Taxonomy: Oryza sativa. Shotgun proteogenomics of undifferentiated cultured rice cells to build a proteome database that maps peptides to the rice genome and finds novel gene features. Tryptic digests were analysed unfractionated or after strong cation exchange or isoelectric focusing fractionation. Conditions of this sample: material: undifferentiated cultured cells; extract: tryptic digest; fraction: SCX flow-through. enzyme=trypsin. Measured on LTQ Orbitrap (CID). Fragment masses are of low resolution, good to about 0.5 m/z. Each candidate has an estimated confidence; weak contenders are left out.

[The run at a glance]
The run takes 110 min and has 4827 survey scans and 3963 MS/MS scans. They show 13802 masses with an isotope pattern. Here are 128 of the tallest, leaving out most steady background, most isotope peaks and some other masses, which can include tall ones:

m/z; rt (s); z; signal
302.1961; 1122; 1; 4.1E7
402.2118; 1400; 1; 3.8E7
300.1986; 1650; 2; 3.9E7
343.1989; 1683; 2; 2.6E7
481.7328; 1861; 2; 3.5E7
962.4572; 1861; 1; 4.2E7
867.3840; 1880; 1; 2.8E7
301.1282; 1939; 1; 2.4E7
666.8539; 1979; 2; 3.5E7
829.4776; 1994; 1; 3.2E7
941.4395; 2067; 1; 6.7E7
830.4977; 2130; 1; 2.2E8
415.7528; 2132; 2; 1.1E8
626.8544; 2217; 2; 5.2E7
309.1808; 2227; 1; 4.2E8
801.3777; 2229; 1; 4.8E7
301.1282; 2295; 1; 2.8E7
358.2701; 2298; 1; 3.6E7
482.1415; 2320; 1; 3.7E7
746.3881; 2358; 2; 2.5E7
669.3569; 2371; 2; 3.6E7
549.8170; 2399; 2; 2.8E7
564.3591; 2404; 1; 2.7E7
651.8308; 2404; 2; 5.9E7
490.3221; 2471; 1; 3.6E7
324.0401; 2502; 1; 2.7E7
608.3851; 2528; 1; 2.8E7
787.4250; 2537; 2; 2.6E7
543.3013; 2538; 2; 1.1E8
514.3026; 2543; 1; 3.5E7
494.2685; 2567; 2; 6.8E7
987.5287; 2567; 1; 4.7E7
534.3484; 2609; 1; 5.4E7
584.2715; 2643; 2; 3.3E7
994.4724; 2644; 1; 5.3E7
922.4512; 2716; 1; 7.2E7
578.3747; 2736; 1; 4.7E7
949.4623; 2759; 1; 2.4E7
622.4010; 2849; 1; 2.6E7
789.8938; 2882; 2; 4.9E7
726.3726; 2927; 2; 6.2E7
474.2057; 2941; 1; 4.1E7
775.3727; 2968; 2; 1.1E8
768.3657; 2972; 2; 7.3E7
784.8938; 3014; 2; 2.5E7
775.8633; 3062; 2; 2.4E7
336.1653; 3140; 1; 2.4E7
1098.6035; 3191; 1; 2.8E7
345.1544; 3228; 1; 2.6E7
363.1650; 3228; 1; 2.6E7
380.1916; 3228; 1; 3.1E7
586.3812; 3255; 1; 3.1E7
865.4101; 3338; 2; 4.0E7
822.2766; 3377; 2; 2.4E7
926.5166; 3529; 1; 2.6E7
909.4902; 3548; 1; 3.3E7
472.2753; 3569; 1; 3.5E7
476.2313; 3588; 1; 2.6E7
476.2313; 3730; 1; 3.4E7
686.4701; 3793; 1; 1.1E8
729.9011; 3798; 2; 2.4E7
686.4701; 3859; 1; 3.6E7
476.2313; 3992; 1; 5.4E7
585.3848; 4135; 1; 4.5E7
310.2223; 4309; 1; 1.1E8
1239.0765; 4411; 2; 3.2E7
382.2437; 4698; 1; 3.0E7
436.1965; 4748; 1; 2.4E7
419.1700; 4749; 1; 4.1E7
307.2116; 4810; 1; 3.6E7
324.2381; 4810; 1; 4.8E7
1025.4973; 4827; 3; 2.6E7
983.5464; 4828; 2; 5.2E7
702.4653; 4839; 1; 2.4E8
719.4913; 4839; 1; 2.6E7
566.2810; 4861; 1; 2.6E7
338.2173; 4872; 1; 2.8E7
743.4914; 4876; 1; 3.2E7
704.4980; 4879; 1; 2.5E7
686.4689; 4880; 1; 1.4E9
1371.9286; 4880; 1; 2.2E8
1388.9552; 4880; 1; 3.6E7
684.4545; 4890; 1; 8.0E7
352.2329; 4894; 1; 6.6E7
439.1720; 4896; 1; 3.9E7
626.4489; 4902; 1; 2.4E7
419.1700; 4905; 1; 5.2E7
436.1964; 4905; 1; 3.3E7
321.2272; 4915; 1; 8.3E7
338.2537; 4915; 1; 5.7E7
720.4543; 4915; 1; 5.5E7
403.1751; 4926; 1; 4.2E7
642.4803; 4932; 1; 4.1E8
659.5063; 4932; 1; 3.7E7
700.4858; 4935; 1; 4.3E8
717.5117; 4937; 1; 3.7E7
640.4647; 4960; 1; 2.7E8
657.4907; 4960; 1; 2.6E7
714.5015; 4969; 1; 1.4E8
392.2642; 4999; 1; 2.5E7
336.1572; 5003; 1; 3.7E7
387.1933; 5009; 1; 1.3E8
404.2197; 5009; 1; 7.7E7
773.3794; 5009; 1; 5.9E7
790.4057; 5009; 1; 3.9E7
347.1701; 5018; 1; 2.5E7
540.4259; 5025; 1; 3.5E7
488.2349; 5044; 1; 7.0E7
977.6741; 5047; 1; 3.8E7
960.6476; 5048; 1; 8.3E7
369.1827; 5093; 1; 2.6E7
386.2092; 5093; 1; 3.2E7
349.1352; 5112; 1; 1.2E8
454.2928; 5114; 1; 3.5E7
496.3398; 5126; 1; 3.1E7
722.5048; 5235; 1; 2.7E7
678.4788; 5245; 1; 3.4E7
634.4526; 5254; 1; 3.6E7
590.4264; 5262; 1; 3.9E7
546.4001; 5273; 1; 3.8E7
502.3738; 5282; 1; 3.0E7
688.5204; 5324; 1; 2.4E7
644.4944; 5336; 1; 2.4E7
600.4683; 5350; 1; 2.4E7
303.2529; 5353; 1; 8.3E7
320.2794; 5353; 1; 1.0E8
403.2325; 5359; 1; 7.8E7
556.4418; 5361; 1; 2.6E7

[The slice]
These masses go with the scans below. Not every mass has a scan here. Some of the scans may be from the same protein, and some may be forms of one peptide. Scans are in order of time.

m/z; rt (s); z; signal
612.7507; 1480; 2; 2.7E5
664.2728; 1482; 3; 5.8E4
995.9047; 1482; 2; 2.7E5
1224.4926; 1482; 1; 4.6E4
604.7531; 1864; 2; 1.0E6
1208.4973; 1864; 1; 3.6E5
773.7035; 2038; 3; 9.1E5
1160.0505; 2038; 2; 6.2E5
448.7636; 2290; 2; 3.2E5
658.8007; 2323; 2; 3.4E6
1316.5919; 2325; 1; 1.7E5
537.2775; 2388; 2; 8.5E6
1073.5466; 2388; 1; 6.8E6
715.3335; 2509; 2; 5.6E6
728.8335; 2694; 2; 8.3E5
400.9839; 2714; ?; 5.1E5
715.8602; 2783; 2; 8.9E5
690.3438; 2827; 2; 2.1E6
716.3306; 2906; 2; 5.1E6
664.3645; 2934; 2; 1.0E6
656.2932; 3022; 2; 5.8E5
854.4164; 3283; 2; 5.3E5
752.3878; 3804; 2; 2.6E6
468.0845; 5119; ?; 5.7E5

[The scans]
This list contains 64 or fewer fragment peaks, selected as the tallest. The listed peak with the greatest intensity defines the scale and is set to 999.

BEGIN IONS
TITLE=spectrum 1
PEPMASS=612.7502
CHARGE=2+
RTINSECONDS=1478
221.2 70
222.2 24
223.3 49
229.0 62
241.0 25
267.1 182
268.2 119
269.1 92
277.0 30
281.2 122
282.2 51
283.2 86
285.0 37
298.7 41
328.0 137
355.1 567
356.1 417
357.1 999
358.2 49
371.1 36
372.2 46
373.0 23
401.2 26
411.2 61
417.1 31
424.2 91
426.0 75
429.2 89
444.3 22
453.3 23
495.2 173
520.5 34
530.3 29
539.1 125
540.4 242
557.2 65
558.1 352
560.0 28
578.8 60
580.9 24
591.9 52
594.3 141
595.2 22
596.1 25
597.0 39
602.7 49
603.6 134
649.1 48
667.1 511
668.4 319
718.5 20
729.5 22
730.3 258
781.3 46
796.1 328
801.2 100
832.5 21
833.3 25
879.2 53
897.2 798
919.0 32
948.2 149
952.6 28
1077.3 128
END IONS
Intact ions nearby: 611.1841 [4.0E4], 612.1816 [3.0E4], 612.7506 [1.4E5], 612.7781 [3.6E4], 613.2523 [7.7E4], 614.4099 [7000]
Peak assignments:
277.0	y2+
424.2	y3+
495.2	y4+
667.1	y6+
796.1	y7+
897.2	y8+
229.0	b2+
328.0	b3+
429.2	b4+
558.1	b5+
730.3	b7+
801.2	b8+
948.2	b9+
1077.3	b10+
649.1	y6-H2O+
879.2	y8-H2O+
411.2	b4-H2O+
401.2	a4+
603.6	precursor-H2O++
Shortlist:
#1 VEVTEGDAM(+15.99)EE	0.99

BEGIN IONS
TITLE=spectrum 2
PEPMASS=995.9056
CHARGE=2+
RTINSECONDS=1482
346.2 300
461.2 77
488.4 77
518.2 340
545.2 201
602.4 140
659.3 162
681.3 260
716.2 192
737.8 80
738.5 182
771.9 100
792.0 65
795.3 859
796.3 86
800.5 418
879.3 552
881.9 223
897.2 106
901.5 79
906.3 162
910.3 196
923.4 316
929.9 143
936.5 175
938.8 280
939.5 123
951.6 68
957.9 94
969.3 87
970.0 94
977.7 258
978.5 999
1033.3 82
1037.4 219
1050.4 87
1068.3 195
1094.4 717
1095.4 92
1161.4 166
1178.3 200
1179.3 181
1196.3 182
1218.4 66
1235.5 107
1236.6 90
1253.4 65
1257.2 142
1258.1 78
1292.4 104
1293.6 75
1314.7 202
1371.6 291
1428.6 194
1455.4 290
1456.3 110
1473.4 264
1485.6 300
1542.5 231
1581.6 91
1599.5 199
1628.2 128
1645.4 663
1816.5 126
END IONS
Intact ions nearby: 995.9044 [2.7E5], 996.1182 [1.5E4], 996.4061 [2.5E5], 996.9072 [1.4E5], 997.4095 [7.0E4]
Peak assignments:
346.2	y3+
461.2	y4+
518.2	y5+
681.3	y6+
738.5	y7+
795.3	y8+
923.4	y9+
1037.4	y10+
1094.4	y11+
1314.7	y13+
1371.6	y14+
1428.6	y15+
1485.6	y16+
1542.5	y17+
771.9	y17++
1599.5	y18+
800.5	y18++
881.9	y19++
910.3	y20++
938.8	y21++
897.2	b12+
1068.3	b14+
1196.3	b15+
1253.4	b16+
1473.4	b18+
1645.4	b20+
1816.5	b22+
906.3	y9-NH3+
1581.6	y18-H2O+
901.5	y20-H2O++
488.4	b7-H2O+
545.2	b8-H2O+
602.4	b9-H2O+
659.3	b10-H2O+
716.2	b11-H2O+
879.3	b12-H2O+
936.5	b13-H2O+
1050.4	b14-H2O+
1178.3	b15-H2O+
1235.5	b16-H2O+
1292.4	b17-H2O+
1455.4	b18-H2O+
796.3	y8+ isotope
1095.4	y11+ isotope
1179.3	b15-H2O+ isotope
1236.6	b16-H2O+ isotope
1456.3	b18-H2O+ isotope
Shortlist:
#1 GGGGYGGGGGGYGNQGGYGDGNR	0.99

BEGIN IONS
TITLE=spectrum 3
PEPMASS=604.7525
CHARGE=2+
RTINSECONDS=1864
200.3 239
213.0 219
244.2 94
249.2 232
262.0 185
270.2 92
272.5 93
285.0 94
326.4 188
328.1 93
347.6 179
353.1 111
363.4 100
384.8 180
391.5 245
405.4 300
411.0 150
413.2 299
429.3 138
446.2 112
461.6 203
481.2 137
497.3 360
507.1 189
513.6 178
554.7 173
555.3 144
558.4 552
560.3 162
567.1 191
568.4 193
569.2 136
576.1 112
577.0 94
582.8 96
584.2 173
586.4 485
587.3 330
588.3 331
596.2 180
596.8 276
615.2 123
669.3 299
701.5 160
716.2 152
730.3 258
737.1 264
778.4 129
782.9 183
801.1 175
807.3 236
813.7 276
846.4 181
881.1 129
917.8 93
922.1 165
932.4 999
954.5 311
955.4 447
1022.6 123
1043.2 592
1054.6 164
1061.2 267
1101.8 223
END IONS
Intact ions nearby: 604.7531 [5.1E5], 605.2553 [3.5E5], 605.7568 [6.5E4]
Relative to scan 1, the neutral mass is about 16.00 Da lighter. Recurring here: that scan's b3+, b4+, b5+, b7+ and b8+. Moved by the same mass: scan 1's b9+ to 932.4, y8+ to 881.1.
Peak assignments:
881.1	y8+
328.1	b3+
429.3	b4+
558.4	b5+
615.2	b6+
730.3	b7+
801.1	b8+
932.4	b9+
576.1	y5-H2O+
Shortlist:
#1 VEVTEGDAMEE	0.99

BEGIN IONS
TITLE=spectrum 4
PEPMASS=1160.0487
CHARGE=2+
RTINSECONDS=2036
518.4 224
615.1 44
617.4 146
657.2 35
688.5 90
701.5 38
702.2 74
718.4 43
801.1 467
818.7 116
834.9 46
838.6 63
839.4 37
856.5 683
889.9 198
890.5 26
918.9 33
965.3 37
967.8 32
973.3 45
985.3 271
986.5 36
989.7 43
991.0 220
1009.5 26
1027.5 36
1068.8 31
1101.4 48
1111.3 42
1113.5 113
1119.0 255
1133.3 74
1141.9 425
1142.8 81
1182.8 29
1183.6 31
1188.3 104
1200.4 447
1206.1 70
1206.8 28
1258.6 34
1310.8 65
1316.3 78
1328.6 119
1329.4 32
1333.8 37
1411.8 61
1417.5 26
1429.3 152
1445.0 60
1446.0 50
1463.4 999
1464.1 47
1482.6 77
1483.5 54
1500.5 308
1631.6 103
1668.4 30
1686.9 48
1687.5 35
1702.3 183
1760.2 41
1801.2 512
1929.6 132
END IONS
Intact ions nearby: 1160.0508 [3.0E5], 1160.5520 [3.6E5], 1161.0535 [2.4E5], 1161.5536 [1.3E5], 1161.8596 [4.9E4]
Peak assignments:
617.4	y7+
688.5	y8+
856.5	y10+
985.3	y11+
1113.5	y12+
1200.4	y13+
1328.6	y14+
1429.3	y15+
1500.5	y16+
991.0	b10+
1119.0	b11+
1463.4	b14+
1631.6	b16+
1702.3	b17+
1929.6	b20+
1482.6	y16-H2O+
615.1	b6-H2O+
702.2	b7-H2O+
801.1	b8-H2O+
973.3	b10-H2O+
1188.3	b12-H2O+
1316.3	b13-H2O+
986.5	y11+ isotope
Shortlist:
#1 (+42.01)-GDETSTSVATQSQEPAAVGAGSVK	0.99

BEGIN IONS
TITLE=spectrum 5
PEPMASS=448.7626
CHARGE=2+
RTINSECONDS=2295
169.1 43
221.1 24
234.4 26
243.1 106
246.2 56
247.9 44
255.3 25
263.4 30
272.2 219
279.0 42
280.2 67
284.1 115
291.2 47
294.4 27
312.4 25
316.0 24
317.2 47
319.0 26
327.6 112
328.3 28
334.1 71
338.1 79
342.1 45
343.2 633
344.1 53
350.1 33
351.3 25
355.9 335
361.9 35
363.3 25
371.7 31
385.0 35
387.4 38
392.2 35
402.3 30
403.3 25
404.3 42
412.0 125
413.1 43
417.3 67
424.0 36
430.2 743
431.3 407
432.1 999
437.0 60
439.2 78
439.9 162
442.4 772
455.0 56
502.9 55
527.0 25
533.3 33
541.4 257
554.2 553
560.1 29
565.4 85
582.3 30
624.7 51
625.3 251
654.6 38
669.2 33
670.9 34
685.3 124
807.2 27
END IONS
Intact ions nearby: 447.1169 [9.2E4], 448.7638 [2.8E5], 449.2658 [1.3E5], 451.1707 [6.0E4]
Peak assignments:
272.2	y2+
343.2	y3+
442.4	y4+
541.4	y5+
327.6	y6++
243.1	b2+
355.9	b3+
554.2	b5+
625.3	b6+
338.1	b3-H2O+
439.9	precursor-H2O++
Shortlist:
#1 (+42.01)-AEIVVAPR	0.99

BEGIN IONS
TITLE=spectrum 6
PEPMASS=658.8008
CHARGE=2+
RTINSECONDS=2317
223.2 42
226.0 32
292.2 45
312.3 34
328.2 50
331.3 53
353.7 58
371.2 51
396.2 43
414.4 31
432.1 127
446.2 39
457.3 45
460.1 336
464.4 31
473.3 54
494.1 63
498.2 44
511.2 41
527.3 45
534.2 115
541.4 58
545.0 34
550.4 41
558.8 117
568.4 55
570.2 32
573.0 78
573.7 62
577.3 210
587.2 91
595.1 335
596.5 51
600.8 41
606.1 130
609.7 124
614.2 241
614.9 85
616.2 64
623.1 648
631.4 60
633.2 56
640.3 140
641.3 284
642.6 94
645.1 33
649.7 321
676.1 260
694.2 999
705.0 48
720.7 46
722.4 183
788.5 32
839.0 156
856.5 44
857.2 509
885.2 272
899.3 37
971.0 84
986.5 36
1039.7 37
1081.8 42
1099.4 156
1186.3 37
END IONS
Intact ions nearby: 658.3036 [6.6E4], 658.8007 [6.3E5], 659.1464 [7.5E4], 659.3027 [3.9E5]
Peak assignments:
460.1	y4+
623.1	y5+
722.4	y6+
885.2	y7+
432.1	b4+
595.1	b5+
694.2	b6+
857.2	b7+
606.1	y5-NH3+
577.3	b5-H2O+
676.1	b6-H2O+
1099.4	y9+ or b9+
649.7	precursor-H2O++
Shortlist:
#1 C(+57.02)GLTYVYNQQA	0.99

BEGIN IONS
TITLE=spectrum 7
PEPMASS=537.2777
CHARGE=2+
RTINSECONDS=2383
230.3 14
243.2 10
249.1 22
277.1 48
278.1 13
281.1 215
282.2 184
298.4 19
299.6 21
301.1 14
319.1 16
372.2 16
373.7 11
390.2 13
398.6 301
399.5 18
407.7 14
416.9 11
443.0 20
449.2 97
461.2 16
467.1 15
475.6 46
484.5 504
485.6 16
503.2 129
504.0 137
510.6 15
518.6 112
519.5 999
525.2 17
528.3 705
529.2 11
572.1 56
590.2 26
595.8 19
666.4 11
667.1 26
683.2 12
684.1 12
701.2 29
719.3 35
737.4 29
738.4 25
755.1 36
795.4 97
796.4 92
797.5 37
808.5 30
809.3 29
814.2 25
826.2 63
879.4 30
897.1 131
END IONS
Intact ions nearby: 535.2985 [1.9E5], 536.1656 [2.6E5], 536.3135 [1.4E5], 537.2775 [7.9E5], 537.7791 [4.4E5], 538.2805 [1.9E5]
Peak assignments:
590.2	y7+
719.3	y8+
755.1	b7+
826.2	b8+
897.1	b9+
572.1	y7-H2O+
701.2	y8-H2O+
814.2	y9-H2O+
667.1	b6-NH3+
737.4	b7-H2O+
879.4	b9-H2O+
528.3	precursor-H2O++
Shortlist:
#1 QLLEEAAAAAS	0.99

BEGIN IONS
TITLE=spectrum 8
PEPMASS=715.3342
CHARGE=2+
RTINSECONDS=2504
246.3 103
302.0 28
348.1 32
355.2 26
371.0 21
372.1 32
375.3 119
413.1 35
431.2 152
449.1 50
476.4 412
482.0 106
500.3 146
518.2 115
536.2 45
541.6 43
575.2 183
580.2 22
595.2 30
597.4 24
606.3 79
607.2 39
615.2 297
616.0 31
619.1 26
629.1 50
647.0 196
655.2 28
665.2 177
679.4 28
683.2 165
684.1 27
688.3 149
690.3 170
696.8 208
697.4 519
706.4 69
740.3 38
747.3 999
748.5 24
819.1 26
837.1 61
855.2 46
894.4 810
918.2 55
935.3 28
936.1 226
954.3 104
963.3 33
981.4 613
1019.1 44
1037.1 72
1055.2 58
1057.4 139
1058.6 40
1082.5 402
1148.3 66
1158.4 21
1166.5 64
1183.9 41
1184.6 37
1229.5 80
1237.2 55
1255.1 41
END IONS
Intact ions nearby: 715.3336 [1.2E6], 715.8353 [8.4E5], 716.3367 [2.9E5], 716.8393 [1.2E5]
Peak assignments:
246.3	y2+
375.3	y3+
476.4	y4+
575.2	y5+
690.3	y6+
747.3	y7+
894.4	y8+
981.4	y9+
1082.5	y10+
1229.5	y11+
615.2	y11++
348.1	b3+
449.1	b4+
536.2	b5+
683.2	b6+
740.3	b7+
855.2	b8+
954.3	b9+
431.2	b4-H2O+
518.2	b5-H2O+
665.2	b6-H2O+
1166.5	b11-H2O+
655.2	a6+
706.4	precursor-H2O++
684.1	b6+ isotope
748.5	y7+ isotope
Shortlist:
#1 EAFTSFGDVTEAR	0.99

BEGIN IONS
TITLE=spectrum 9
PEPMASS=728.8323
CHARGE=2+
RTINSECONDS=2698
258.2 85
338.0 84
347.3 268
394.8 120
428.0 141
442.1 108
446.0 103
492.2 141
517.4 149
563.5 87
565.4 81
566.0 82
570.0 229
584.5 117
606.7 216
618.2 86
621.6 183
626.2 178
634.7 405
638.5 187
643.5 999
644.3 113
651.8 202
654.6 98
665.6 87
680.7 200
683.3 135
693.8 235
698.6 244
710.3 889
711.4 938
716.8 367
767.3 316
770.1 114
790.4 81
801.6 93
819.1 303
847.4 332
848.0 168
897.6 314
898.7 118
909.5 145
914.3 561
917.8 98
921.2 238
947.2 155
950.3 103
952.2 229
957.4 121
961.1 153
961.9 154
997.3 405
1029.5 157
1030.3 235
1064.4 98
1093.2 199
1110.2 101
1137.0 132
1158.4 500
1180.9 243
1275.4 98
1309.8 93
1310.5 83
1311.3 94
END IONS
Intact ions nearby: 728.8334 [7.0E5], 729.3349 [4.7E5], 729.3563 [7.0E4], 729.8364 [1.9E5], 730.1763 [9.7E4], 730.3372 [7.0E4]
Peak assignments:
347.3	y3+
638.5	y5+
767.3	y6+
914.3	y7+
1029.5	y8+
1158.4	y9+
643.5	y10++
428.0	b4+
819.1	b7+
947.2	b8+
1310.5	b11+
492.2	y4-H2O+
Shortlist:
#1 GLQEDFEQYAEK	0.99

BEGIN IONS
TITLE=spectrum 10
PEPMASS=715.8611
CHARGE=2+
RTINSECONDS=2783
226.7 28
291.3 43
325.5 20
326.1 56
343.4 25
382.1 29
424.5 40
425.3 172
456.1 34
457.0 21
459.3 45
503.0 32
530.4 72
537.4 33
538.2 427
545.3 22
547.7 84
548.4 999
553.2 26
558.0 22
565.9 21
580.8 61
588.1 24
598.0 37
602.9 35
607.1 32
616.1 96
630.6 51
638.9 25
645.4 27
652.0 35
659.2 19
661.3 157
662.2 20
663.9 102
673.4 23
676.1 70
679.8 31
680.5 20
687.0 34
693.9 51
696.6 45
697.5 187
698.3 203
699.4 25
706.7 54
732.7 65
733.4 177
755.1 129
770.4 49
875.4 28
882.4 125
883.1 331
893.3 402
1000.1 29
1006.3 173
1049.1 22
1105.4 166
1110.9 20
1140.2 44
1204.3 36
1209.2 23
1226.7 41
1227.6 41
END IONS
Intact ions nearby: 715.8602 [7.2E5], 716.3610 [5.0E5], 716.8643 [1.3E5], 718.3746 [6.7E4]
Peak assignments:
548.4	y5+
676.1	y6+
733.4	y7+
893.3	y8+
1006.3	y9+
1105.4	y10+
553.2	y10++
602.9	y11++
326.1	b3+
425.3	b4+
538.2	b5+
698.3	b6+
755.1	b7+
883.1	b8+
1227.6	b11+
659.2	y6-NH3+
875.4	y8-H2O+
699.4	b6+ isotope
Shortlist:
#1 (+42.01)-ALVVIC(+57.02)GQPC(+57.02)SGK	0.99

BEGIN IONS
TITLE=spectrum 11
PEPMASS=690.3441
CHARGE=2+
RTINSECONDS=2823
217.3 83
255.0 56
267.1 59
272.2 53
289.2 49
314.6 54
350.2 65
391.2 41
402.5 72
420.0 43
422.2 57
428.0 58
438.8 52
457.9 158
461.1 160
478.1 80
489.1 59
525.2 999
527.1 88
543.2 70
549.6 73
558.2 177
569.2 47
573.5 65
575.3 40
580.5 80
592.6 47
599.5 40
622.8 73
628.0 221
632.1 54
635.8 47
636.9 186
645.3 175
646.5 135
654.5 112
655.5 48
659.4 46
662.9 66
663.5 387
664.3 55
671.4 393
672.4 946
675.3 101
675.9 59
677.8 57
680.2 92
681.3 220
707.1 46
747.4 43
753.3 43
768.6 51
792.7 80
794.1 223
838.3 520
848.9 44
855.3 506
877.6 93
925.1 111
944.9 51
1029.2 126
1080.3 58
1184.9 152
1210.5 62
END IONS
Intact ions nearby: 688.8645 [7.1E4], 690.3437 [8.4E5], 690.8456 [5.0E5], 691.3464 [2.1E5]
Peak assignments:
525.2	y6+
794.1	y9+
1080.3	y12+
855.3	b8+
1029.2	b10+
420.0	y5-H2O+
569.2	b5-NH3+
838.3	b8-NH3+
272.2	a2+
558.2	a5+
Shortlist:
#1 WLTANLGVSSSSSA	0.90

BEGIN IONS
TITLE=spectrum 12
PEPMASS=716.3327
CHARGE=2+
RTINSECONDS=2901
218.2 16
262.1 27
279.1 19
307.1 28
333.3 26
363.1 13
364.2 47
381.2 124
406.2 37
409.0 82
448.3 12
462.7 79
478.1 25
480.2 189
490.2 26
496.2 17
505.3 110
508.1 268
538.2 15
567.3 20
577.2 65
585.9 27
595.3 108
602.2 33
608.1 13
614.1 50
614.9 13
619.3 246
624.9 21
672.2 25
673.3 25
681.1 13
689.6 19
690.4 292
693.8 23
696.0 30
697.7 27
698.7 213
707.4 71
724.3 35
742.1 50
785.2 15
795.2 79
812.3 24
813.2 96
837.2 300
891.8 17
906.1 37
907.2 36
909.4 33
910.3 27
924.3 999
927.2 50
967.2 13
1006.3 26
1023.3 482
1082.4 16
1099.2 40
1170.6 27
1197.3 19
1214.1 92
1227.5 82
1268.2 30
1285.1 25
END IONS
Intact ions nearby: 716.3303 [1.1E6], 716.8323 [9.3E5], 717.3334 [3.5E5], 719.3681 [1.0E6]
Peak assignments:
505.3	y5+
619.3	y6+
690.4	y7+
837.2	y8+
924.3	y9+
462.7	y9++
1023.3	y10+
1170.6	y11+
585.9	y11++
1227.5	y12+
614.1	y12++
262.1	b3+
409.0	b4+
508.1	b5+
595.3	b6+
742.1	b7+
813.2	b8+
927.2	b9+
1099.2	b11+
1214.1	b12+
602.2	y6-NH3+
672.2	y7-H2O+
906.1	y9-H2O+
1006.3	y10-NH3+
490.2	b5-H2O+
577.2	b6-H2O+
724.3	b7-H2O+
795.2	b8-H2O+
909.4	b9-H2O+
1268.2	b13-NH3+
381.2	a4+
480.2	a5+
567.3	a6+
707.4	precursor-H2O++
Shortlist:
#1 GFGFVSFANGDDAK	0.99

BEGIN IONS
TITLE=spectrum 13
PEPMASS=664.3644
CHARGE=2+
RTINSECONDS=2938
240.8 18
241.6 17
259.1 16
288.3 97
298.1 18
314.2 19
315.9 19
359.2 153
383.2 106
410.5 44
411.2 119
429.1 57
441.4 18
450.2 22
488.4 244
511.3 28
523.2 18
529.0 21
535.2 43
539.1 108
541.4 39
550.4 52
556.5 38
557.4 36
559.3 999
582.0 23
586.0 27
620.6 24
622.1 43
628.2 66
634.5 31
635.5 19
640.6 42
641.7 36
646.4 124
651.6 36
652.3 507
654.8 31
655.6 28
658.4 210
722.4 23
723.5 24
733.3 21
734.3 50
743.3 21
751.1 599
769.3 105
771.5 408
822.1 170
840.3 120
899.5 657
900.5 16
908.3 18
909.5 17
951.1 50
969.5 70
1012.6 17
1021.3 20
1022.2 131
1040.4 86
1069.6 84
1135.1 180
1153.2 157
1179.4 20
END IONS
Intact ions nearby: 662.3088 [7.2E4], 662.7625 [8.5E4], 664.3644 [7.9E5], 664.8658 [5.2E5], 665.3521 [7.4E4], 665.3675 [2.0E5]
Peak assignments:
288.3	y2+
359.2	y3+
488.4	y4+
559.3	y5+
658.4	y6+
771.5	y7+
899.5	y8+
450.2	y8++
1069.6	y10+
429.1	b4+
769.3	b7+
840.3	b8+
969.5	b9+
1040.4	b10+
541.4	y5-H2O+
298.1	b3-H2O+
411.2	b4-H2O+
539.1	b5-H2O+
652.3	b6-H2O+
900.5	y8+ isotope
Shortlist:
#1 EEGIQLVAEAIR	0.99

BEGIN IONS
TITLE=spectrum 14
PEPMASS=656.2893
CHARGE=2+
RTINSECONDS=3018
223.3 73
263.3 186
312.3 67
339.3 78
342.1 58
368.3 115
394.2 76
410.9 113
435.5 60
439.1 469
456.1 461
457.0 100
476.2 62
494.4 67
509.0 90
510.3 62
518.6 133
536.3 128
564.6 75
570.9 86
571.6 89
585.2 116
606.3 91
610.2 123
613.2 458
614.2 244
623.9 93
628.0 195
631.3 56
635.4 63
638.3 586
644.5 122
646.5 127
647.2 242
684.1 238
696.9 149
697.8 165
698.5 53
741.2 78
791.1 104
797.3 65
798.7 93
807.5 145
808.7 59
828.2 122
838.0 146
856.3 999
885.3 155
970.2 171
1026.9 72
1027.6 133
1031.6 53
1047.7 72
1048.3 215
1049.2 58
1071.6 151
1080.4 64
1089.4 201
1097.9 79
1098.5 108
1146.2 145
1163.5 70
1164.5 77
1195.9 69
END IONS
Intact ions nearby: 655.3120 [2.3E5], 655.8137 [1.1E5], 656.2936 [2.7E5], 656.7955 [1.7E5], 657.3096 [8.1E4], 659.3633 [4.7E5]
Peak assignments:
570.9	y6+
628.0	y7+
856.3	y9+
970.2	y10+
1098.5	y12+
342.1	b5+
456.1	b6+
684.1	b8+
885.3	b11+
1089.4	b13+
610.2	y7-H2O+
1080.4	y12-H2O+
439.1	b6-NH3+
647.2	precursor-H2O++
457.0	b6+ isotope
Shortlist:
#1 AAAAGNPMGGSGFGF	0.90

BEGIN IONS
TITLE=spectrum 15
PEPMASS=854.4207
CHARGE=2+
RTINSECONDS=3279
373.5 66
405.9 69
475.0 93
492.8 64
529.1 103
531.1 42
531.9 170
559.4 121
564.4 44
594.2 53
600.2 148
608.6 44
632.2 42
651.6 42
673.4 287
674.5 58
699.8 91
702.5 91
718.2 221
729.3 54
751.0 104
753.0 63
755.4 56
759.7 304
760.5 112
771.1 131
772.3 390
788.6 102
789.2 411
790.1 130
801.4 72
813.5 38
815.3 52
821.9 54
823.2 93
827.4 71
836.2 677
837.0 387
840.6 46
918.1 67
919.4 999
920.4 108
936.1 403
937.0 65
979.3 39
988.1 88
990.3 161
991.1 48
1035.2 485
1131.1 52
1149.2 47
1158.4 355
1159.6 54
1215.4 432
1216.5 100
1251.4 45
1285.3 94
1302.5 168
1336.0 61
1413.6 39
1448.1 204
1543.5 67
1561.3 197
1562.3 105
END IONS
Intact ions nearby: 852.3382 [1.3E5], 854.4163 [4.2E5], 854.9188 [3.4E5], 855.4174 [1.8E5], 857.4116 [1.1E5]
Peak assignments:
559.4	y5+
673.4	y6+
772.3	y7+
919.4	y8+
990.3	y9+
531.1	y10++
1158.4	y11+
1215.4	y12+
1302.5	y13+
651.6	y13++
702.5	y14++
759.7	y15++
405.9	b3+
492.8	b4+
718.2	b7+
789.2	b8+
936.1	b9+
1035.2	b10+
1149.2	b11+
1561.3	b15+
755.4	y7-NH3+
1285.3	y13-NH3+
751.0	y15-H2O++
475.0	b4-H2O+
531.9	b5-H2O+
771.1	b8-H2O+
918.1	b9-H2O+
1543.5	b15-H2O+
674.5	y6+ isotope
790.1	b8+ isotope
920.4	y8+ isotope
937.0	b9+ isotope
991.1	y9+ isotope
1159.6	y11+ isotope
1216.5	y12+ isotope
1562.3	b15+ isotope
Shortlist:
#1 (+42.01)-M(+15.99)DTSGPAAFVNGEILK	0.99

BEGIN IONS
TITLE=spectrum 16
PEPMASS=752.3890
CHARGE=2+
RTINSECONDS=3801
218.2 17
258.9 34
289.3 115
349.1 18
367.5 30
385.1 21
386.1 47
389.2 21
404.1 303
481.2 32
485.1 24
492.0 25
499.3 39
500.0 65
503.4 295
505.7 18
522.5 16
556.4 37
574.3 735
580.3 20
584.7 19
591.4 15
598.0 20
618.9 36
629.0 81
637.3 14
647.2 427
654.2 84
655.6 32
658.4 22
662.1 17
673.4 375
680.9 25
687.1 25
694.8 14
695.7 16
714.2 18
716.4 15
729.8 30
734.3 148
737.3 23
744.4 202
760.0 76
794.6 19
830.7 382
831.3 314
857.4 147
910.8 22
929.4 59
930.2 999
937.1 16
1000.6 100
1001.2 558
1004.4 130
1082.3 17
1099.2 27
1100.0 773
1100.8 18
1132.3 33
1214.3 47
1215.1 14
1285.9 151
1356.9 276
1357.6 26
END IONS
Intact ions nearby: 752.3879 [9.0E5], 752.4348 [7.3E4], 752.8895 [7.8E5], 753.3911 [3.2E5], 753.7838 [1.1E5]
Peak assignments:
218.2	y2+
289.3	y3+
404.1	y4+
574.3	y6+
673.4	y7+
744.4	y8+
857.4	y9+
1004.4	y10+
500.0	b4+
647.2	b5+
831.3	b7+
930.2	b8+
1001.2	b9+
1357.6	b13+
386.1	y4-H2O+
485.1	y5-H2O+
556.4	y6-H2O+
629.0	b5-H2O+
Shortlist:
#1 (+42.01)-AEEQFLAVAVDAAK	0.99

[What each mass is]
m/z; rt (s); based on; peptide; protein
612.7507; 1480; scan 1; VEVTEGDAM(+15.99)EE; OsPBB1
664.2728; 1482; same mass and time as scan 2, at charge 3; GGGGYGGGGGGYGNQGGYGDGNR; Os01g0916600 protein (A0A0P0VC83)
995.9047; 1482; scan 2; GGGGYGGGGGGYGNQGGYGDGNR; Os01g0916600 protein (A0A0P0VC83)
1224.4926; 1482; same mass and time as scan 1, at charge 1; VEVTEGDAM(+15.99)EE; OsPBB1
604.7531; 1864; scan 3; VEVTEGDAMEE; OsPBB1
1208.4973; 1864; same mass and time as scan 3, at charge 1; VEVTEGDAMEE; OsPBB1
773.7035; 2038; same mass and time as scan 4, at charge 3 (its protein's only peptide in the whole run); (+42.01)-GDETSTSVATQSQEPAAVGAGSVK; arginine--tRNA ligase (Q0DKH7) (rests on one peptide)
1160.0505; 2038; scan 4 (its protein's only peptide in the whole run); (+42.01)-GDETSTSVATQSQEPAAVGAGSVK; arginine--tRNA ligase (Q0DKH7) (rests on one peptide)
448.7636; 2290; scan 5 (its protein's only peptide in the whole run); (+42.01)-AEIVVAPR; Os08g0206900 protein (Q6ZJ97) (rests on one peptide)
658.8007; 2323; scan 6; C(+57.02)GLTYVYNQQA; RPS27AA
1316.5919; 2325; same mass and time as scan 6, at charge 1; C(+57.02)GLTYVYNQQA; RPS27AA
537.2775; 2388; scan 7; QLLEEAAAAAS; ACBP1
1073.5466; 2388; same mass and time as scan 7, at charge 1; QLLEEAAAAAS; ACBP1
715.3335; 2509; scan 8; EAFTSFGDVTEAR; Os01g0916600 protein (A0A0P0VC83)
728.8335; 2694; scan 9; GLQEDFEQYAEK; ACBP1
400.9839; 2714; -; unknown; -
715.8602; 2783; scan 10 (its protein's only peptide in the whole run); (+42.01)-ALVVIC(+57.02)GQPC(+57.02)SGK; KTI12 (rests on one peptide)
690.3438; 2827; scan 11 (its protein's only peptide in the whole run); WLTANLGVSSSSSA; Phospholipase/carboxylesterase/thioesterase domain-containing protein (B8ADI4) (rests on one peptide)
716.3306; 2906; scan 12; GFGFVSFANGDDAK; Os01g0916600 protein (A0A0P0VC83)
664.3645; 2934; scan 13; EEGIQLVAEAIR; OsPBB1
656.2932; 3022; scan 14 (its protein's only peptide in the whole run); AAAAGNPMGGSGFGF; Os02g0102900 protein (B9F1P3) (rests on one peptide)
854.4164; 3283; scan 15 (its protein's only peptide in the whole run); (+42.01)-M(+15.99)DTSGPAAFVNGEILK; RPA3 (rests on one peptide)
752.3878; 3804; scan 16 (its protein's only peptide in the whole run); (+42.01)-AEEQFLAVAVDAAK; Inositol-1-monophosphatase (Q10HI4) (rests on one peptide)
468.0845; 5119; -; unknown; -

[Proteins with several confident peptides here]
- Scans 1, 3 and 13: 2 peptides of Proteasome subunit beta (OsPBB1, Q9LST8). These scans cover residues 187-198 and 262-272 of its 272 residues.
- Scans 2, 8 and 12: 3 peptides of Os01g0916600 protein (Os01g0916600, A0A0P0VC83). These scans cover residues 55-67, 79-92 and 122-144 of its 150 residues.
- Scans 7 and 9: 2 peptides of Acyl-CoA-binding domain-containing protein 1 (ACBP1, Q84SC3). These scans cover residues 2-13 and 81-91 of its 91 residues.